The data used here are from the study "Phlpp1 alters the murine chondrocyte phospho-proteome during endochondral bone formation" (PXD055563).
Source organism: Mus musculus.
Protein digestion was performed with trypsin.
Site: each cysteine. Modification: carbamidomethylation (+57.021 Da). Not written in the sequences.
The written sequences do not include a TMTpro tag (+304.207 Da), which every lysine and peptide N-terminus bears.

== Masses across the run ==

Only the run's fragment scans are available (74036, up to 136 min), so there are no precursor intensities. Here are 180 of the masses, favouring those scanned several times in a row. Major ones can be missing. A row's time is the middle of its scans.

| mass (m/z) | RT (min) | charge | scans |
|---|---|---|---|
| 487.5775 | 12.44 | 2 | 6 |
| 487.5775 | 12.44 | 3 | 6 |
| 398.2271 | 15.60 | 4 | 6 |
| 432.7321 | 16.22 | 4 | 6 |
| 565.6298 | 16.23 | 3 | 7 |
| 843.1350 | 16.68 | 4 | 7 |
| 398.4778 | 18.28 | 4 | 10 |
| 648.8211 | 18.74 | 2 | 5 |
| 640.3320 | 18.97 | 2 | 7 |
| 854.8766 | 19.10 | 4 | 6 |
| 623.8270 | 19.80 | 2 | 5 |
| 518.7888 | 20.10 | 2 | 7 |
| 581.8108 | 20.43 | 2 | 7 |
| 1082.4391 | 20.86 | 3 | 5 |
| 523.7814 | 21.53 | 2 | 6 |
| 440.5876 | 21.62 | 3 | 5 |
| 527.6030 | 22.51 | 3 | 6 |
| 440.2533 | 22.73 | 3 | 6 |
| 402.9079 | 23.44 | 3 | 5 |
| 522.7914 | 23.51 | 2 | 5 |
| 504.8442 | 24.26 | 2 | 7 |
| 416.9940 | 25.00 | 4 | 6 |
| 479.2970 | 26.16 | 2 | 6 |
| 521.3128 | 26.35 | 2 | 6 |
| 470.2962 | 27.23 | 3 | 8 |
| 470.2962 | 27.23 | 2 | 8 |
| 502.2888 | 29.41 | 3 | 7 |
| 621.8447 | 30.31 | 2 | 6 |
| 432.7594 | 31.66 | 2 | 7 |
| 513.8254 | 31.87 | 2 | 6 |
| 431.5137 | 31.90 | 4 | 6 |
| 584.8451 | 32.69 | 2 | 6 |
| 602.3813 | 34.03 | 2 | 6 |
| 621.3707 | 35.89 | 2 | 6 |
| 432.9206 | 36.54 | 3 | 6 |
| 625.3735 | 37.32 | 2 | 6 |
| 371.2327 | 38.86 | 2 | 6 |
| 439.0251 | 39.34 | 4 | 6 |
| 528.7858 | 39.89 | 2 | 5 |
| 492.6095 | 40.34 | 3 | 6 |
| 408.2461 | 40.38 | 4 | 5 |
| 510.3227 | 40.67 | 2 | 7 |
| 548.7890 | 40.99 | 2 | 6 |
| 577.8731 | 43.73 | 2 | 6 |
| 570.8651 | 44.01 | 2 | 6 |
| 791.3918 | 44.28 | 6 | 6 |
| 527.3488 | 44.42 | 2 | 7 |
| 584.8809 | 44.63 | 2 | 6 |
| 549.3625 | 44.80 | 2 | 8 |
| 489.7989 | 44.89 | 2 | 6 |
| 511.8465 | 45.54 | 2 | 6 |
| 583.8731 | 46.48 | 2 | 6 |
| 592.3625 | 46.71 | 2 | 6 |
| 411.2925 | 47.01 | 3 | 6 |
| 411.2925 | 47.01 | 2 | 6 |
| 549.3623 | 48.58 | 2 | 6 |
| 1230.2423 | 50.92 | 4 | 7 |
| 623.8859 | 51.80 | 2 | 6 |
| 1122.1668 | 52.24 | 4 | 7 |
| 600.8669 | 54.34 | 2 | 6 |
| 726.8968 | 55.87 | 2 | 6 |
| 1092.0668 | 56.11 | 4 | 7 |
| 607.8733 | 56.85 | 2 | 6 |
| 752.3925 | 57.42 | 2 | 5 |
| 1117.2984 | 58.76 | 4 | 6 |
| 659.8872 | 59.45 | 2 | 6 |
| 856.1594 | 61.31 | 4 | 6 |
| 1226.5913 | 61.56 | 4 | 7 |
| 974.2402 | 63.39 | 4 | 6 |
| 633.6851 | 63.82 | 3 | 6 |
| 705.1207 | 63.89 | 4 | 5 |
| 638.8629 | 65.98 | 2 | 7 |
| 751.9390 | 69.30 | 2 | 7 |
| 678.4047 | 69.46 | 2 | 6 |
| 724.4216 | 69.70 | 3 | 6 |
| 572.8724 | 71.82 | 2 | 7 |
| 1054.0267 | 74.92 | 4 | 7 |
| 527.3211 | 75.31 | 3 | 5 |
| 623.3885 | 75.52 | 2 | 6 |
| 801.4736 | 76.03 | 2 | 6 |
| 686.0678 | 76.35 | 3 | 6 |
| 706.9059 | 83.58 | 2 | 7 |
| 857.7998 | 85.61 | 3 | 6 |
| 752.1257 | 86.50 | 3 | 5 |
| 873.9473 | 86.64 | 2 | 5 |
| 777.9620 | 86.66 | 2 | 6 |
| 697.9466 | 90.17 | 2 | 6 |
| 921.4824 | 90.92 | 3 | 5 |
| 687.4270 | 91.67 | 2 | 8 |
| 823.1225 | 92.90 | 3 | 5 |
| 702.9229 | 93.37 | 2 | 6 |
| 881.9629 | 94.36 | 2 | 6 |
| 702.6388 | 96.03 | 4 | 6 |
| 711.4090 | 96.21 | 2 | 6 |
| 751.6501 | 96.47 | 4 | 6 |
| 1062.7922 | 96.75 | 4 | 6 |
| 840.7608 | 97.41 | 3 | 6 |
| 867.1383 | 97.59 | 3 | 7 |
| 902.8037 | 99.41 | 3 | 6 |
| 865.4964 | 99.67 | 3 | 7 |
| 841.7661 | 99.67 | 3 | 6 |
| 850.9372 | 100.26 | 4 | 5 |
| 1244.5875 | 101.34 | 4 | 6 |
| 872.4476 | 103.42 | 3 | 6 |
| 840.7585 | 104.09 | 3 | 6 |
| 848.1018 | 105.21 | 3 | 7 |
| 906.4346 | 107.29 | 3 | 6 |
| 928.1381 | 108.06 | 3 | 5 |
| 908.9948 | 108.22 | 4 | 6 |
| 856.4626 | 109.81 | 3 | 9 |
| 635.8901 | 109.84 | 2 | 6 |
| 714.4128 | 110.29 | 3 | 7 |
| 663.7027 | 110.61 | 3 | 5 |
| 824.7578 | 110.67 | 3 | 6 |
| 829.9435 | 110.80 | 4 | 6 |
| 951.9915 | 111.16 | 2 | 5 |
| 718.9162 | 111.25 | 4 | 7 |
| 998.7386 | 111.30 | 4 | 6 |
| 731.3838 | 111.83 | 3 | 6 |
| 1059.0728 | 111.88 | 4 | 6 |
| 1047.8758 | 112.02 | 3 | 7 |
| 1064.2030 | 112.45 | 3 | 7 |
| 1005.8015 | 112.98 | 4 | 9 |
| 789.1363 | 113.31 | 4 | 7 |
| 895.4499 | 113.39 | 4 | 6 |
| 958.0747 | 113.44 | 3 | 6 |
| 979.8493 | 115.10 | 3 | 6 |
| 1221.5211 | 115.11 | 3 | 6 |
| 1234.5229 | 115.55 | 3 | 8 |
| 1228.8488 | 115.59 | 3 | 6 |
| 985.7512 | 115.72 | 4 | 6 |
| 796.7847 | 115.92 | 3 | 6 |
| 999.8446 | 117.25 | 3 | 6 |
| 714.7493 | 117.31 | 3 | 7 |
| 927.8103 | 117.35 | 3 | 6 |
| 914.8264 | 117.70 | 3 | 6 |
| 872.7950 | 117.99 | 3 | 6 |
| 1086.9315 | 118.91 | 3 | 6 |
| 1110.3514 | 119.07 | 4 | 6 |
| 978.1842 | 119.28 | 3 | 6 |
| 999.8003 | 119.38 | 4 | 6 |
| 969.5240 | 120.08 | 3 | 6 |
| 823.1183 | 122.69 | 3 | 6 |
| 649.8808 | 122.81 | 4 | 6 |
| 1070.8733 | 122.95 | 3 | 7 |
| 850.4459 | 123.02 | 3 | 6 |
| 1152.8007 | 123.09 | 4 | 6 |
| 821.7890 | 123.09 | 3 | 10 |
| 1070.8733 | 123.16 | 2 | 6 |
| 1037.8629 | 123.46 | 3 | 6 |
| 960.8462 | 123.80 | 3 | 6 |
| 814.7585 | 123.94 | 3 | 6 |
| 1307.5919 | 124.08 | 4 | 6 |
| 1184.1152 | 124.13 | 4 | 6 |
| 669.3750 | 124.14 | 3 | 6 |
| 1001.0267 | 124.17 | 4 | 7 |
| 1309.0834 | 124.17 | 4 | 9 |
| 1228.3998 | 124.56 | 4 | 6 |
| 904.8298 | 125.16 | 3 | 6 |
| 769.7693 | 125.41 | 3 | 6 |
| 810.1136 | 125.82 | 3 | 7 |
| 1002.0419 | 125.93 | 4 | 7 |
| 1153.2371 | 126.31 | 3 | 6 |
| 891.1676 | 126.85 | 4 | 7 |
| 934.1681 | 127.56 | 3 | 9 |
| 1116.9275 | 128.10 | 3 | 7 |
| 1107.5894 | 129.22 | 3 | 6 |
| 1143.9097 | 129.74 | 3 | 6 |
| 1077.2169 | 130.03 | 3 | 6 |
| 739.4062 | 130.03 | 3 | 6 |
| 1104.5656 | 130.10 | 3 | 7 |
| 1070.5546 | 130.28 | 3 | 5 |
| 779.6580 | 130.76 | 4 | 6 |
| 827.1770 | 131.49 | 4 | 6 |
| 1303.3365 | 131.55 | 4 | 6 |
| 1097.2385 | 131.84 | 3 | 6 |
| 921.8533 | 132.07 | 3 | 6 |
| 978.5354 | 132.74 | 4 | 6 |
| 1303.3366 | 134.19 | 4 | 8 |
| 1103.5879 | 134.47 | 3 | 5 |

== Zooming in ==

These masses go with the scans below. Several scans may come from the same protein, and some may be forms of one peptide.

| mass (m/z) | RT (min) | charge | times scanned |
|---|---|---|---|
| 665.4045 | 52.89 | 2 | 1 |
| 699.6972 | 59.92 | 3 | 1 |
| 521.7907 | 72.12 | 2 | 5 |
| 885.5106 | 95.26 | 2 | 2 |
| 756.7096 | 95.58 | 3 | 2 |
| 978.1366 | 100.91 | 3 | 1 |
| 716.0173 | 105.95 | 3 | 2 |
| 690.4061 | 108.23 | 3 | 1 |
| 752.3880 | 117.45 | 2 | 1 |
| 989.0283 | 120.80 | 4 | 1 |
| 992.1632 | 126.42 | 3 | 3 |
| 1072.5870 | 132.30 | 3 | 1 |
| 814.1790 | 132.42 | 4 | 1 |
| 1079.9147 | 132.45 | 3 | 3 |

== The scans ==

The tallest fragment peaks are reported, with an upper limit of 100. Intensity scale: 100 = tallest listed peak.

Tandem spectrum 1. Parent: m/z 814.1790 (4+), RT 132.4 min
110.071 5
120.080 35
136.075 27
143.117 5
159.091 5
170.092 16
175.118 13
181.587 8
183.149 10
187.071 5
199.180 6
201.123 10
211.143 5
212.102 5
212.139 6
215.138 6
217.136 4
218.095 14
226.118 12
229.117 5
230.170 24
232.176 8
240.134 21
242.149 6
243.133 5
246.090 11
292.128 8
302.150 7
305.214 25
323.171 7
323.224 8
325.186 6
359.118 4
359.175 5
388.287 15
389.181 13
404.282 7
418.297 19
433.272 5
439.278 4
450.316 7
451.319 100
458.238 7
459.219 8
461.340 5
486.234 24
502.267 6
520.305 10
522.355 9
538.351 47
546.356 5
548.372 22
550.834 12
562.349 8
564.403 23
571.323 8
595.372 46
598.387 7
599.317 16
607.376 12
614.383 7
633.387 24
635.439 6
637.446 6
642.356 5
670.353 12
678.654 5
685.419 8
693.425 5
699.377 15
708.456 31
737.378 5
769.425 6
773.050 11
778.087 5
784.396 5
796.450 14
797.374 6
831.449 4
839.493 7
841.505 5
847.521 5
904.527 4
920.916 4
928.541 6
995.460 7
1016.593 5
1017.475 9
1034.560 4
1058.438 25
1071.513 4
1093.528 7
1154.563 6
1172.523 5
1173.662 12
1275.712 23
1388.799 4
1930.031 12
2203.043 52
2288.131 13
Peak identities:
* 451.319 = y1
* 538.351 = y2
* 595.372 = y3
* 708.456 = y4
* 839.493 = y5
* 1930.031 = y17
* 520.305 = b2
* 633.387 = b3
* 796.450 = b4
* 1154.563 = b7
* 2203.043 = b19
* 242.149 = internal-AGL
* 359.118 = internal-QDD
* 136.075 = Imm-Y
* 305.214 = whole tag
Matches:
- TNLYQDDAVTGEAAGLALGLVMLGSK, carrying a calcium ion in place of two protons (+37.947 Da) at an undetermined site	weak
Protein: 26S proteasome non-ATPase regulatory subunit 1 (Psmd1, Q3TXS7), if the peptide is right

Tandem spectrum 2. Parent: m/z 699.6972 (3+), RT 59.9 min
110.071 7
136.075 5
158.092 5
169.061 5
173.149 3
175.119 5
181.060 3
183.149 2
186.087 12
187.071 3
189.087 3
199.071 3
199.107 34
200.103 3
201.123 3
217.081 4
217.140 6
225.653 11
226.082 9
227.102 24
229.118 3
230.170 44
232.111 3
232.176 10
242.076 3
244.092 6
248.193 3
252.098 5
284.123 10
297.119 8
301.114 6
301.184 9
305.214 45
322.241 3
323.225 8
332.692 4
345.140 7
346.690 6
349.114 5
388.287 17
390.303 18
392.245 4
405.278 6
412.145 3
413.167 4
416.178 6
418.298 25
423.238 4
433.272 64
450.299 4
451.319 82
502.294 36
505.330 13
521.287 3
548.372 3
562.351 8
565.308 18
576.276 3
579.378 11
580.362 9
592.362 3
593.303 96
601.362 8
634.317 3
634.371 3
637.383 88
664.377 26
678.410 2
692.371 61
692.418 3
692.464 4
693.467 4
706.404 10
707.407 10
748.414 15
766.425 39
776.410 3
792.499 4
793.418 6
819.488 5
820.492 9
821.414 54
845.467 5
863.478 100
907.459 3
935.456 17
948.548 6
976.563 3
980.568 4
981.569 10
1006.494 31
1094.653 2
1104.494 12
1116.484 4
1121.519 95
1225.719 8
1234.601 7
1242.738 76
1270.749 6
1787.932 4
Peak identities:
* 451.319 = y1
* 580.362 = y2
* 637.383 = y3
* 766.425 = y4
* 863.478 = y5
* 976.563 = y6
* 433.272 = b1
* 593.303 = b2
* 692.371 = b3
* 821.414 = b4
* 935.456 = b5
* 1006.494 = b6
* 1121.519 = b7
* 1234.601 = b8
* 562.351 = y2-H2O
* 748.414 = y4-H2O
* 845.467 = y5-H2O
* 423.238 = y5-H2O²⁺
* 576.276 = b2-NH3
* 1104.494 = b7-NH3
* 405.278 = a1
* 565.308 = a2
* 664.377 = a3
* 793.418 = a4
* 907.459 = a5
* 158.092 = internal-NA-CO
* 186.087 = internal-NA
* 187.071 = internal-AD
* 199.107 = internal-PE-CO
* 201.123 = internal-VE-CO
* 226.082 = internal-EN-H2O
* 227.102 = internal-PE
* 229.118 = internal-VE
* 244.092 = internal-EN
* 284.123 = internal-PEG
* 301.114 = internal-NAD
* 413.167 = internal-PEGE
* 305.214 = whole tag
Matches:
- QCVENADLPEGEK	very strong
Protein: 26S proteasome non-ATPase regulatory subunit 1 (Psmd1, Q3TXS7)
Probably mixed in: ISSNIQK [z=2] - b2 505.330, y2 579.378, b3 592.362, y3 692.464, b4 706.404, b5 819.488, y6 980.568

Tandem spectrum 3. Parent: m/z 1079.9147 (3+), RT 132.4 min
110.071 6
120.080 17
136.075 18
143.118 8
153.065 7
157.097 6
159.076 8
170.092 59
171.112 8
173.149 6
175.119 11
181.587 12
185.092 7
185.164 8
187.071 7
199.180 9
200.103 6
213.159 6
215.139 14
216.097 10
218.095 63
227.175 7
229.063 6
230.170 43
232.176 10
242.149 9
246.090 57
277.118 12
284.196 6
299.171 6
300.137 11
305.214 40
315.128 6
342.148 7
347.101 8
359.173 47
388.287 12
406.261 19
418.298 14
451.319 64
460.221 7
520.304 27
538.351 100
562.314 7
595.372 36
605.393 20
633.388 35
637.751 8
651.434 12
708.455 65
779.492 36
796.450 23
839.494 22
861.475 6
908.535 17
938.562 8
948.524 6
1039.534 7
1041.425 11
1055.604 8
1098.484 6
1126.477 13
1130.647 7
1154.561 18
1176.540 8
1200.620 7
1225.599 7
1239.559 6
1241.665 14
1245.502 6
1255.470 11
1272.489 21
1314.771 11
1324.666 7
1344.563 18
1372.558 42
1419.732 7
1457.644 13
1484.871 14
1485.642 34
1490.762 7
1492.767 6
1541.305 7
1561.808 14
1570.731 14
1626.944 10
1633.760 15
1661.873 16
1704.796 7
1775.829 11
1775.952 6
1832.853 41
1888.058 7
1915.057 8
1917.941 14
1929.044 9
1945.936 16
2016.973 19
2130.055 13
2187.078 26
Peak identities:
* 451.319 = y1
* 538.351 = y2
* 595.372 = y3
* 708.455 = y4
* 839.494 = y5
* 938.562 = y6
* 406.261 = b1
* 520.304 = b2
* 633.388 = b3
* 796.450 = b4
* 1039.534 = b6
* 1154.561 = b7
* 1225.599 = b8
* 1324.666 = b9
* 1633.760 = b12
* 1704.796 = b13
* 1775.829 = b14
* 1832.853 = b15
* 1945.936 = b16
* 2016.973 = b17
* 2130.055 = b18
* 2187.078 = b19
* 948.524 = y17-H2O²⁺
* 605.393 = a3
* 1917.941 = a16
* 200.103 = internal-AAG
* 242.149 = internal-AGL
* 284.196 = internal-LGL
* 136.075 = Imm-Y
* 305.214 = whole tag
Matches:
- TNLYQDDAVTGEAAGLALGLVMLGSK plus a sodium ion in place of a proton (+21.982 Da), site not determined	strong
Protein: 26S proteasome non-ATPase regulatory subunit 1 (Psmd1, Q3TXS7)

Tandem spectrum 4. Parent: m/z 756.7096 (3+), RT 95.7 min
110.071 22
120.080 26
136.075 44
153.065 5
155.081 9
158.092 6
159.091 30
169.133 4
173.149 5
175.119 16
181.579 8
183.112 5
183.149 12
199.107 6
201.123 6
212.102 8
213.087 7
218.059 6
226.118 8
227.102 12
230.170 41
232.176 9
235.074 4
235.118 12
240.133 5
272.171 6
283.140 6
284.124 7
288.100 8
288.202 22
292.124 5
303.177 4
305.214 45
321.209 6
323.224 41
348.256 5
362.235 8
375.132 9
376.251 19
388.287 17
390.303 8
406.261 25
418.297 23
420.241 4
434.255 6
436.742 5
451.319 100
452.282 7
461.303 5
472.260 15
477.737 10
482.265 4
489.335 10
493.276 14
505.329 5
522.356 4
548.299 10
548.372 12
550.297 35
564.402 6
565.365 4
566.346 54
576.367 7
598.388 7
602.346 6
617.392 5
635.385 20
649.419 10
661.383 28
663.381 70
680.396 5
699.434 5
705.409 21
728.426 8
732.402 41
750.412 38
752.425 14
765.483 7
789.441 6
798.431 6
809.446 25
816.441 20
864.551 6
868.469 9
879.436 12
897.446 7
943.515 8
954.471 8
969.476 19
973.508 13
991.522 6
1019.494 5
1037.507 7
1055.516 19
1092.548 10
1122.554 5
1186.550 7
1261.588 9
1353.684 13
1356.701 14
Peak identities:
* 451.319 = y1
* 566.346 = y2
* 752.425 = y3
* 809.446 = y4
* 969.476 = y5
* 362.235 = b1
* 493.276 = b2
* 550.297 = b3
* 663.381 = b4
* 750.412 = b5
* 897.446 = b6
* 954.471 = b7
* 1055.516 = b8
* 1186.550 = b9
* 732.402 = b5-H2O
* 879.436 = b6-H2O
* 991.522 = b8-CH4SO
* 1037.507 = b8-H2O
* 1122.554 = b9-CH4SO
* 635.385 = a4
* 159.091 = Imm-W
* 305.214 = whole tag
Matches:
- GMGLSM(ox)GTMICGWDK	very strong
Protein: Proteasome subunit beta type-5 (Psmb5, O55234)

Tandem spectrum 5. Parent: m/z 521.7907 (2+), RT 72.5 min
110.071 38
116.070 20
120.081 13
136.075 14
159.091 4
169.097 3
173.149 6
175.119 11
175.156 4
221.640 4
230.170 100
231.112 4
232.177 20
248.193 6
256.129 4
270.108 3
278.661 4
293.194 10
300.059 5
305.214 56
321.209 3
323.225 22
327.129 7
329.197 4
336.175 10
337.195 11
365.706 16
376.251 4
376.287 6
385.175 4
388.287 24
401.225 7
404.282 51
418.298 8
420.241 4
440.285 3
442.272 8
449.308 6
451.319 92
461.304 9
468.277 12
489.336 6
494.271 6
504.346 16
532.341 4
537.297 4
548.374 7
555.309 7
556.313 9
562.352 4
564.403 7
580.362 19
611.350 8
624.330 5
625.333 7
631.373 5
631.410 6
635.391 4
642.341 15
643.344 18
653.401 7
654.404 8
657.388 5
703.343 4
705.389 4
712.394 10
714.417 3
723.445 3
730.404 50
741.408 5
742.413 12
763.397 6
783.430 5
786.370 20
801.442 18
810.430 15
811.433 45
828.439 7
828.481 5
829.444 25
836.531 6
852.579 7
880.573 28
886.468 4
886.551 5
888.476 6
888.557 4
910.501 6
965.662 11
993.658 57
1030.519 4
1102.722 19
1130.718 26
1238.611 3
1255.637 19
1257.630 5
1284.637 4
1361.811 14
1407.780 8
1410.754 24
Peak identities:
* 116.070 = y1
* 468.277 = b1
* 555.309 = b2
* 642.341 = b3
* 741.408 = b4
* 828.439 = b5
* 537.297 = b2-H2O
* 624.330 = b3-H2O
* 810.430 = b5-H2O
* 440.285 = a1
* 136.075 = Imm-Y
* 305.214 = whole tag
Matches:
- YSSVSVP	strong
Protein: Proteasome subunit beta type-5 (Psmb5, O55234)

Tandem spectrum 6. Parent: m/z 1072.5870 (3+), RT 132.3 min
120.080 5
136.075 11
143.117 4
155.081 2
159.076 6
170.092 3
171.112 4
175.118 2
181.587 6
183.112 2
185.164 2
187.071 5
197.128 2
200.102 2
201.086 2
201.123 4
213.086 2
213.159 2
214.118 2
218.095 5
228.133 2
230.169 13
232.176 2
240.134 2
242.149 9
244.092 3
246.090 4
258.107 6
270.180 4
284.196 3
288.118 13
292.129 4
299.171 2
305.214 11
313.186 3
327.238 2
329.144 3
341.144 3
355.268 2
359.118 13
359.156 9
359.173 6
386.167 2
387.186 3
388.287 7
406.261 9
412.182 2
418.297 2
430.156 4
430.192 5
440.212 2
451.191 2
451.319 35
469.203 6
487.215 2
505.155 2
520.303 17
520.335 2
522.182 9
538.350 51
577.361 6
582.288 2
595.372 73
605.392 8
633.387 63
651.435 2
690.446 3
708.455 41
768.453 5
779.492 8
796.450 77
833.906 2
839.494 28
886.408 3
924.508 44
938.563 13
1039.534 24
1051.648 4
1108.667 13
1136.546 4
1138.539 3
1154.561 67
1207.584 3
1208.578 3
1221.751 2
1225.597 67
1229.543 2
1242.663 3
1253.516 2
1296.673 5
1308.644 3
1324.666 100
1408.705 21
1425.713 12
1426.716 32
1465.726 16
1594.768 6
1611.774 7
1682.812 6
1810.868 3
Relative to scan 3, this peptide measures about 21.98 Da lighter. Recurring here: scan 3's b8, b9, y1, y2, y3, y4, y5 and y6. Shifted by that mass: scan 3's b12 to 1611.774, b13 to 1682.812, b15 to 1810.868.
Peak identities:
* 451.319 = y1
* 538.350 = y2
* 595.372 = y3
* 708.455 = y4
* 839.494 = y5
* 938.563 = y6
* 1051.648 = y7
* 1108.667 = y8
* 1221.751 = y9
* 406.261 = b1
* 520.303 = b2
* 633.387 = b3
* 796.450 = b4
* 924.508 = b5
* 1039.534 = b6
* 1154.561 = b7
* 1225.597 = b8
* 1324.666 = b9
* 1425.713 = b10
* 1611.774 = b12
* 1682.812 = b13
* 1810.868 = b15
* 520.335 = y2-H2O
* 577.361 = y3-H2O
* 690.446 = y4-H2O
* 1136.546 = b7-H2O
* 1207.584 = b8-H2O
* 1208.578 = b8-NH3
* 605.392 = a3
* 768.453 = a4
* 1296.673 = a9
* 143.117 = internal-AV-CO
* 159.076 = internal-TG
* 171.112 = internal-AV
* 183.112 = internal-VT-H2O
* 185.164 = internal-LV-CO
* 187.071 = internal-DA
* 200.102 = internal-AAG
* 201.086 = internal-EA
* 201.123 = internal-VT
* 213.159 = internal-LV
* 228.133 = internal-NL
* 242.149 = internal-AGL
* 244.092 = internal-QD
* 258.107 = internal-GEA
* 270.180 = internal-GLV
* 284.196 = internal-LGL
* 288.118 = internal-TGE
* 292.129 = internal-YQ
* 313.186 = internal-AAGL
* 329.144 = internal-GEAA
* 359.118 = internal-QDD
* 359.156 = internal-TGEA
* 387.186 = internal-DAVT
* 430.156 = internal-QDDA
* 522.182 = internal-YQDD
* 136.075 = Imm-Y
* 305.214 = whole tag
Matches:
- TNLYQDDAVTGEAAGLALGLVMLGSK	very strong
Protein: 26S proteasome non-ATPase regulatory subunit 1 (Psmd1, Q3TXS7)

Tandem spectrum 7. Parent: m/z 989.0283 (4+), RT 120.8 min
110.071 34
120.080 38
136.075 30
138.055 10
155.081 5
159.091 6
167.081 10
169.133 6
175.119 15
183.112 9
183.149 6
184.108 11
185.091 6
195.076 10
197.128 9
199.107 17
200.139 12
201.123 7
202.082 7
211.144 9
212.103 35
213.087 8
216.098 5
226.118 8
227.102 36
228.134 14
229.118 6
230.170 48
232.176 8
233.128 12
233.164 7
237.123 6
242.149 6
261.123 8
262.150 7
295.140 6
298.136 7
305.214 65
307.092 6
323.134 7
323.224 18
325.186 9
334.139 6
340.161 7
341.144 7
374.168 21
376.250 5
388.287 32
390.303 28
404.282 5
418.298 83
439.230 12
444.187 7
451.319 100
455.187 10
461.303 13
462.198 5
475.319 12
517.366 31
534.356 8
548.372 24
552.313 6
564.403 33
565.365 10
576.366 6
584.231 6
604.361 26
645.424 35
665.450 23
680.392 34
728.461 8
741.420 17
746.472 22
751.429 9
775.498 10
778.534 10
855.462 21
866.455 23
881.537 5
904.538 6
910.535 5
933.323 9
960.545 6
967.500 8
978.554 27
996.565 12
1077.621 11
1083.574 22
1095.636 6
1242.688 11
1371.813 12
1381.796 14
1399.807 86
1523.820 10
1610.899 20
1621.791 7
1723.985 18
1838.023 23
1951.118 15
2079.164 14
Peak identities:
* 451.319 = y1
* 564.403 = y2
* 665.450 = y3
* 778.534 = y4
* 418.298 = b1
* 517.366 = b2
* 645.424 = b3
* 746.472 = b4
* 996.565 = b6
* 1095.636 = b7
* 728.461 = b4-H2O
* 978.554 = b6-H2O
* 1077.621 = b7-H2O
* 390.303 = a1
* 325.186 = internal-VQP
* 340.161 = internal-PNQ
* 455.187 = internal-PNQD
* 462.198 = internal-PYNS
* 584.231 = internal-PNQDE
* 120.080 = Imm-F
* 136.075 = Imm-Y
* 305.214 = whole tag
Matches:
- LVQTYSVFPNQDEM(ox)SDVVVQPYNSLLTLK isolated at M+1	weak
- LVQTYSVFP(ox)NQDEMSDVVVQPYNSLLTLK isolated at M+1	very weak
- LVQTYSVFPNQDEMSDVVVQP(ox)YNSLLTLK isolated at M+1	very weak
The fragments leave the site open.
Protein: Tubulin gamma-1 chain (Tubg1, P83887) (or a close relative)

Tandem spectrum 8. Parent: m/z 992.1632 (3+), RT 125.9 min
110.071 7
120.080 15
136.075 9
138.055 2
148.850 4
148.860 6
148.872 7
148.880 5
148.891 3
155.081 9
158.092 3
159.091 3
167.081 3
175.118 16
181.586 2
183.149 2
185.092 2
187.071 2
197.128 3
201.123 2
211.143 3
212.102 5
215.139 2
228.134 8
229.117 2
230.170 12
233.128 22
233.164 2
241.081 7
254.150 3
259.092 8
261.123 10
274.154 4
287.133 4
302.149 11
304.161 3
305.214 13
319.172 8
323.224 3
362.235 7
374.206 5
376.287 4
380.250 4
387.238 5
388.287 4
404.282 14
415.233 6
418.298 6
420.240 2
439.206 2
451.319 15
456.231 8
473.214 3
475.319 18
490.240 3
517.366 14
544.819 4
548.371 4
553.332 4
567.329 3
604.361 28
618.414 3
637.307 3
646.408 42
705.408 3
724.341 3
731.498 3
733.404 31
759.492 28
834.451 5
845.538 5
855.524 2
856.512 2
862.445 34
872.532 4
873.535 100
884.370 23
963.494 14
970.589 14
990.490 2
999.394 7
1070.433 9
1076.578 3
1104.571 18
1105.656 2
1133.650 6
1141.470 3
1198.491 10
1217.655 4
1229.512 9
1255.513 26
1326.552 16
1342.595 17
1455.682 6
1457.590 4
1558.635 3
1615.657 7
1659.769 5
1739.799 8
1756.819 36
Peak identities:
* 175.118 = y1
* 304.161 = y2
* 490.240 = y3
* 637.307 = y4
* 724.341 = y5
* 884.370 = y6
* 999.394 = y7
* 1070.433 = y8
* 1141.470 = y9
* 1198.491 = y10
* 1255.513 = y11
* 1326.552 = y12
* 1457.590 = y13
* 1558.635 = y14
* 1615.657 = y15
* 404.282 = b1
* 517.366 = b2
* 646.408 = b3
* 759.492 = b4
* 873.535 = b5
* 970.589 = b6
* 1133.650 = b7
* 158.092 = y1-NH3
* 287.133 = y2-NH3
* 473.214 = y3-NH3
* 855.524 = b5-H2O
* 856.512 = b5-NH3
* 376.287 = a1
* 618.414 = a3
* 731.498 = a4
* 845.538 = a5
* 1105.656 = a7
* 187.071 = internal-AD
* 212.102 = internal-NP
* 228.134 = internal-IN
* 233.128 = internal-PY-CO
* 261.123 = internal-PY
* 374.206 = internal-PYL
* 120.080 = Imm-F
* 136.075 = Imm-Y
* 159.091 = Imm-W
* 305.214 = whole tag
Matches:
- VIEINPYLLGTMAGGAADCSFWER	very strong
Protein: Proteasome subunit beta type-5 (Psmb5, O55234)

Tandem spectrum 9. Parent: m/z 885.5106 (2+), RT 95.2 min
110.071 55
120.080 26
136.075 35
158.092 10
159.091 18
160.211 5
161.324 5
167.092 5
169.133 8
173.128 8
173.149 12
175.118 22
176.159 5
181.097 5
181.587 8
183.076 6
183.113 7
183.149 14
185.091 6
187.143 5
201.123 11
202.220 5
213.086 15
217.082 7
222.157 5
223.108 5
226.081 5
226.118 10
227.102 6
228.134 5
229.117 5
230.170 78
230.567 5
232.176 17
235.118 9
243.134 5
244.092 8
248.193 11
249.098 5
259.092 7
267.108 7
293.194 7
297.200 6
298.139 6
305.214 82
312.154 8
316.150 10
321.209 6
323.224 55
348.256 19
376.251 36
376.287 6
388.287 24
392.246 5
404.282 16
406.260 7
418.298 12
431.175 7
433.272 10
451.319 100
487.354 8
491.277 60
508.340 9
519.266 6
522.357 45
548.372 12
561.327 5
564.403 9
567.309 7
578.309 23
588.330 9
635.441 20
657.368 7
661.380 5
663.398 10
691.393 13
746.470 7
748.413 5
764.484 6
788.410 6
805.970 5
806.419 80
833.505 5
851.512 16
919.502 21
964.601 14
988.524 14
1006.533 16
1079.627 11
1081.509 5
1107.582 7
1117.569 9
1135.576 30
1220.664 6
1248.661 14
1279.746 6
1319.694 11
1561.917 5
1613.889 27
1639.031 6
Peak identities:
* 451.319 = y1
* 522.357 = y2
* 635.441 = y3
* 764.484 = y4
* 851.512 = y5
* 964.601 = y6
* 1079.627 = y7
* 1279.746 = y9
* 376.251 = b1
* 491.277 = b2
* 578.309 = b3
* 691.393 = b4
* 806.419 = b5
* 919.502 = b6
* 1006.533 = b7
* 1135.576 = b8
* 1248.661 = b9
* 1319.694 = b10
* 746.470 = y4-H2O
* 833.505 = y5-H2O
* 788.410 = b5-H2O
* 988.524 = b7-H2O
* 1117.569 = b8-H2O
* 348.256 = a1
* 663.398 = a4
* 1107.582 = a8
* 1220.664 = a9
* 298.139 = internal-DSL-H2O
* 316.150 = internal-DSL
* 431.175 = internal-DSLD
* 305.214 = whole tag
Matches:
- ADSLDLSELAK	very strong
Protein: ARF GTPase-activating protein GIT2 (Git2, Q9JLQ2)

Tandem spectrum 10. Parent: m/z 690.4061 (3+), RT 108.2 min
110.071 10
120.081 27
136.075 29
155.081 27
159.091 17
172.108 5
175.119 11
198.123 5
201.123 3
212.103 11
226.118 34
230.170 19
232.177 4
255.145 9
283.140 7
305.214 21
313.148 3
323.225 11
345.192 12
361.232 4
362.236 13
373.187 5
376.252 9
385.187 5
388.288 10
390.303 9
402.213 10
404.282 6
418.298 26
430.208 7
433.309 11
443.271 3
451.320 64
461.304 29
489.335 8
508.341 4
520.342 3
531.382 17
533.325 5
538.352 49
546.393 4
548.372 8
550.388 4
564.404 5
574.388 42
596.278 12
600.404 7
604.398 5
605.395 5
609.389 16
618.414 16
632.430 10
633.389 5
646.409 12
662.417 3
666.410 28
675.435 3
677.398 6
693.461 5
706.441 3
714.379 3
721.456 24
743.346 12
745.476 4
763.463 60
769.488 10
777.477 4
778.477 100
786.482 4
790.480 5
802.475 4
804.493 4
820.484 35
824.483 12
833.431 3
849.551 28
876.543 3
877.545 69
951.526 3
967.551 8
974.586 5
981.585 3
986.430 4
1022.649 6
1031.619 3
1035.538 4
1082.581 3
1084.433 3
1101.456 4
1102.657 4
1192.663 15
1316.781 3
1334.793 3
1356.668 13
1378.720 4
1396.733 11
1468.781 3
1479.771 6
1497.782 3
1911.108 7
Peak identities:
* 451.320 = y1
* 550.388 = y2
* 1192.663 = y8
* 418.298 = b1
* 574.388 = b3
* 721.456 = b4
* 433.309 = y1-H2O
* 390.303 = a1
* 546.393 = a3
* 693.461 = a4
* 120.081 = Imm-F
* 305.214 = whole tag
Matches:
- IVGFRPEFGDPVK	very strong
Protein: Protein ATP1B4 (Atp1b4, Q99ME6)

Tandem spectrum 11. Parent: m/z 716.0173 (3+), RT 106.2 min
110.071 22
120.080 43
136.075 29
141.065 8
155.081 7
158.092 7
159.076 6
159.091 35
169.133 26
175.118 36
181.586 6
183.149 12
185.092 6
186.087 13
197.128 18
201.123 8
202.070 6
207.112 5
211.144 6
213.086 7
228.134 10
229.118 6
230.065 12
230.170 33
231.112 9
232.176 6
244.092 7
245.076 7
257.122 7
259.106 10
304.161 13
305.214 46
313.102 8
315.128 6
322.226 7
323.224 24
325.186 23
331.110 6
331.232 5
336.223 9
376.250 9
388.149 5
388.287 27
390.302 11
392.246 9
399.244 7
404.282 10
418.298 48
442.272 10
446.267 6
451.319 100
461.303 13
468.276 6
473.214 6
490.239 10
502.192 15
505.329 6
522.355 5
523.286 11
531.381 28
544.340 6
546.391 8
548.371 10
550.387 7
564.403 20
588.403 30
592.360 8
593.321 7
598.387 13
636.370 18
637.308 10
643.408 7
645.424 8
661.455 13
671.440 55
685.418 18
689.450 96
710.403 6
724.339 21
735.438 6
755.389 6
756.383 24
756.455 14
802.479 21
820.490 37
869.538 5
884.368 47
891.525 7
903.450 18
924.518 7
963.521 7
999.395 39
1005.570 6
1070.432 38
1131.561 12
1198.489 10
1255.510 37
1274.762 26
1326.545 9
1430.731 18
Relative to scan 8, the neutral mass is about 828.44 Da lighter. The peaks in common include scan 8's y4, y5, y6, y7, y8, y10, y11 and y12.
Peak identities:
* 175.118 = y1
* 304.161 = y2
* 490.239 = y3
* 637.308 = y4
* 724.339 = y5
* 884.368 = y6
* 999.395 = y7
* 1070.432 = y8
* 1198.489 = y10
* 1255.510 = y11
* 1326.545 = y12
* 418.298 = b1
* 531.381 = b2
* 588.403 = b3
* 689.450 = b4
* 820.490 = b5
* 891.525 = b6
* 1005.570 = b8
* 158.092 = y1-NH3
* 473.214 = y3-NH3
* 671.440 = b4-H2O
* 802.479 = b5-H2O
* 390.302 = a1
* 661.455 = a4
* 141.065 = internal-GT-H2O
* 159.076 = internal-GT
* 186.087 = internal-AGG
* 257.122 = internal-AGGA
* 315.128 = internal-GAAD
* 120.080 = Imm-F
* 159.091 = Imm-W
* 305.214 = whole tag
Matches:
- LLGTMAGGAADCSFWER	very strong
Protein: Proteasome subunit beta type-5 (Psmb5, O55234)

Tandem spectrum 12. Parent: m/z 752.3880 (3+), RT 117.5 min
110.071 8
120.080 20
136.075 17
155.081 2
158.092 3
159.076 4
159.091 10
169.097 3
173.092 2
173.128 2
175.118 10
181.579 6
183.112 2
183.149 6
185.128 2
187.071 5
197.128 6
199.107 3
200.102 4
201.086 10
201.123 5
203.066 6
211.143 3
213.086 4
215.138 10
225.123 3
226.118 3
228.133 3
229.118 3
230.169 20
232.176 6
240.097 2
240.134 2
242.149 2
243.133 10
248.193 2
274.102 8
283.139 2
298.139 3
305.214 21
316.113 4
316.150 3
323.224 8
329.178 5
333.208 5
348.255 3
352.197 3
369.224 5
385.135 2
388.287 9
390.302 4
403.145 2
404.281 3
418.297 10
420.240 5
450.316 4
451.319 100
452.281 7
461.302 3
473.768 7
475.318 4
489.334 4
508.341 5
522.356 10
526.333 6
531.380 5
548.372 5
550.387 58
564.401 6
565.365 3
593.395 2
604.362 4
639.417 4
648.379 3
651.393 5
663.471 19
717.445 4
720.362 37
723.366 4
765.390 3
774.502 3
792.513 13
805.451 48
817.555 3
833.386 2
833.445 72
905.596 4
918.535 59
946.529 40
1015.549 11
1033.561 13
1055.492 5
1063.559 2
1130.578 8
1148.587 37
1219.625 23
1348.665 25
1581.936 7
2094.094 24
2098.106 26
Peak identities: none
Matches: none found

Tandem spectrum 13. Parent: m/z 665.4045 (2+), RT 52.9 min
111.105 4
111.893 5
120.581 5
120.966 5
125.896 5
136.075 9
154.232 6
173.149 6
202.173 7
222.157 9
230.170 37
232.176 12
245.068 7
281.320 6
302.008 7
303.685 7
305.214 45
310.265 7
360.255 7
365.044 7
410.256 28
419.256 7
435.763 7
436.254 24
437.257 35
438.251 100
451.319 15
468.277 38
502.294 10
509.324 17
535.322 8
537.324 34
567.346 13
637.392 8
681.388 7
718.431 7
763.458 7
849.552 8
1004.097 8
Peak identities:
* 451.319 = y1
* 763.458 = y5
* 468.277 = b1
* 567.346 = b2
* 681.388 = b4
* 136.075 = Imm-Y
* 305.214 = whole tag
Matches:
- YVGGPTK	weak
Protein: Tripeptidyl-peptidase 1 (Tpp1, O89023), if the peptide is right

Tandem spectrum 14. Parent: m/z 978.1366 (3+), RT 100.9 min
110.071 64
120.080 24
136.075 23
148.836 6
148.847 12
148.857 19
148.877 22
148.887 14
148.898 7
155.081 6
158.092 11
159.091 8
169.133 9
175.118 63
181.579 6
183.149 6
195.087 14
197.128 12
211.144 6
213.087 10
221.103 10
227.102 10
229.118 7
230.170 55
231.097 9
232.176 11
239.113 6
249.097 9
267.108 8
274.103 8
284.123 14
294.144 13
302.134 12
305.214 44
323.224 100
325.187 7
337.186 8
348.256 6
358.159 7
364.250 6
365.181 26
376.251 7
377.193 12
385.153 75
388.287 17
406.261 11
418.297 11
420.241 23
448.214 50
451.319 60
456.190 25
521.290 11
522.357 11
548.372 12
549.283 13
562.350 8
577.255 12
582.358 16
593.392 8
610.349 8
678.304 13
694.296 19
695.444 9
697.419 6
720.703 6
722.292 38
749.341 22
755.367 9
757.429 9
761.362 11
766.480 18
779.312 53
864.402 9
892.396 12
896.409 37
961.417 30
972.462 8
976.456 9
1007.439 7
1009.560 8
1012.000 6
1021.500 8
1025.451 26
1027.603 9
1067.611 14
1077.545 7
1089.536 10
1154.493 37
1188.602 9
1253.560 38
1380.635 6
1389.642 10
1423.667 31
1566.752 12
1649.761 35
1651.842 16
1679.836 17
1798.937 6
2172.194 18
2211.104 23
Peak identities:
* 175.118 = y1
* 448.214 = y4
* 577.255 = y5
* 678.304 = y6
* 749.341 = y7
* 896.409 = y8
* 1025.451 = y9
* 1154.493 = y10
* 1253.560 = y11
* 1423.667 = y13
* 1649.761 = y15
* 755.367 = b11²⁺
* 1566.752 = b12
* 1679.836 = b13
* 158.092 = y1-NH3
* 1007.439 = y9-H2O
* 1651.842 = a13
* 972.462 = precursor-NH3³⁺
* 274.103 = internal-GTD
* 284.123 = internal-PEG
* 302.134 = internal-ATE
* 358.159 = internal-VEE
* 110.071 = Imm-H
* 120.080 = Imm-F
* 305.214 = whole tag
Matches:
- Q(-nh3)LCAEHGISPEGIVEEFATEGTDR	moderate
Protein: Tubulin gamma-1 chain (Tubg1, P83887) (or a close relative), if the peptide is right

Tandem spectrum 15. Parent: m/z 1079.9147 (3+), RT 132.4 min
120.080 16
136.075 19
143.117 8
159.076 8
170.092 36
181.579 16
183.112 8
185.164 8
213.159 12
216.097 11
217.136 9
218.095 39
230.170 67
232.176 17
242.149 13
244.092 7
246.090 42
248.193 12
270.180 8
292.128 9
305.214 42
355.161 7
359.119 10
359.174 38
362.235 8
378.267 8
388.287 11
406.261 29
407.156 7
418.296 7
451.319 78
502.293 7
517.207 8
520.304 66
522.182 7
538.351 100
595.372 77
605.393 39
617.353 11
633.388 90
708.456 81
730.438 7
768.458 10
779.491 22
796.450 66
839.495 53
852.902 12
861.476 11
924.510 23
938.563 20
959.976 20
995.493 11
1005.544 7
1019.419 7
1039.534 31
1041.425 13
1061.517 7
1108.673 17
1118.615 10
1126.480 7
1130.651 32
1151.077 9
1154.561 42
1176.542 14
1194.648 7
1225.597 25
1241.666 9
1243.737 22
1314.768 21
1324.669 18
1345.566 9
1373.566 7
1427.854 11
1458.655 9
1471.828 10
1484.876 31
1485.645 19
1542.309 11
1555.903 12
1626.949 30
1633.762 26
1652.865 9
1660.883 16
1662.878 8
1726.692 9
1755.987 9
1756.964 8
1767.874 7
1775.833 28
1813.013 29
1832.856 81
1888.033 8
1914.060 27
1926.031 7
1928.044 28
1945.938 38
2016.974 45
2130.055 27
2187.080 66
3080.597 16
The same precursor as scan 3 and at about the same time. Shared peaks include that scan's b18, b19, y1, y2, y3, y4, y5 and y6.
Peak identities:
* 451.319 = y1
* 538.351 = y2
* 595.372 = y3
* 708.456 = y4
* 839.495 = y5
* 938.563 = y6
* 1108.673 = y8
* 1755.987 = y15
* 1813.013 = y16
* 1914.060 = y17
* 406.261 = b1
* 520.304 = b2
* 633.388 = b3
* 796.450 = b4
* 924.510 = b5
* 1039.534 = b6
* 1154.561 = b7
* 1225.597 = b8
* 1324.669 = b9
* 1633.762 = b12
* 1775.833 = b14
* 1832.856 = b15
* 1945.938 = b16
* 2016.974 = b17
* 2130.055 = b18
* 2187.080 = b19
* 502.293 = b2-H2O
* 378.267 = a1
* 605.393 = a3
* 768.458 = a4
* 159.076 = internal-TG
* 185.164 = internal-LV-CO
* 213.159 = internal-LV
* 216.097 = internal-QD-CO
* 242.149 = internal-AGL
* 244.092 = internal-QD
* 270.180 = internal-GLV
* 292.128 = internal-YQ
* 359.119 = internal-QDD
* 407.156 = internal-YQD
* 522.182 = internal-YQDD
* 136.075 = Imm-Y
* 305.214 = whole tag
Matches:
- TNLYQDDAVTGEAAGLALGLVMLGSK plus a sodium ion in place of a proton (+21.982 Da), site not determined	strong
Protein: 26S proteasome non-ATPase regulatory subunit 1 (Psmd1, Q3TXS7)

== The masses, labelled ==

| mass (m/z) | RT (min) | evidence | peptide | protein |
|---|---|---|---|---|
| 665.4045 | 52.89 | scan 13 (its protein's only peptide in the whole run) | YVGGPTK (only a guess) | Tpp1, if the peptide is right (rests on one peptide) |
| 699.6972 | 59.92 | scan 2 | QCVENADLPEGEK | Psmd1 |
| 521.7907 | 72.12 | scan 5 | YSSVSVP | Psmb5 |
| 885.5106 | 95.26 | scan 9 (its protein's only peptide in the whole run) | ADSLDLSELAK | Git2 (rests on one peptide) |
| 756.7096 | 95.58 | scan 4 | GMGLSM(ox)GTMICGWDK | Psmb5 |
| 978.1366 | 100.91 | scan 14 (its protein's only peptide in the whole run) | Q(-nh3)LCAEHGISPEGIVEEFATEGTDR (uncertain) | Tubg1 (or a close relative), if the peptide is right (rests on one peptide) |
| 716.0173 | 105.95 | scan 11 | LLGTMAGGAADCSFWER | Psmb5 |
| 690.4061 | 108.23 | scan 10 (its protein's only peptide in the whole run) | IVGFRPEFGDPVK | Atp1b4 (rests on one peptide) |
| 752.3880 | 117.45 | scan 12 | unlabelled | - |
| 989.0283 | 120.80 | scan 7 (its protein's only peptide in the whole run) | LVQTYSVFPNQDEM(ox)SDVVVQPYNSLLTLK isolated at M+1 (site uncertain) | Tubg1 (or a close relative) (rests on one peptide) |
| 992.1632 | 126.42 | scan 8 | VIEINPYLLGTMAGGAADCSFWER | Psmb5 |
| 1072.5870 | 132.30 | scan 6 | TNLYQDDAVTGEAAGLALGLVMLGSK | Psmd1 |
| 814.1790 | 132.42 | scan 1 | TNLYQDDAVTGEAAGLALGLVMLGSK + a calcium ion in place of two protons (+37.947 Da) (site open) (only a guess) | Psmd1, if the peptide is right |
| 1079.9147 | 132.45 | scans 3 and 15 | TNLYQDDAVTGEAAGLALGLVMLGSK with a sodium ion in place of a proton (+21.982 Da) (unlocalised) | Psmd1 |

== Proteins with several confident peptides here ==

- Scans 2, 3, 6 and 15: 2 peptides of 26S proteasome non-ATPase regulatory subunit 1 (Psmd1, Q3TXS7). These scans cover residues 111-123 and 499-524 of its 953 residues. Scan 1 may belong here too.
- Scans 4, 5, 8 and 11: 4 peptides of Proteasome subunit beta type-5 (Psmb5, O55234). These scans cover residues 93-116, 151-165 and 258-264 of its 264 residues.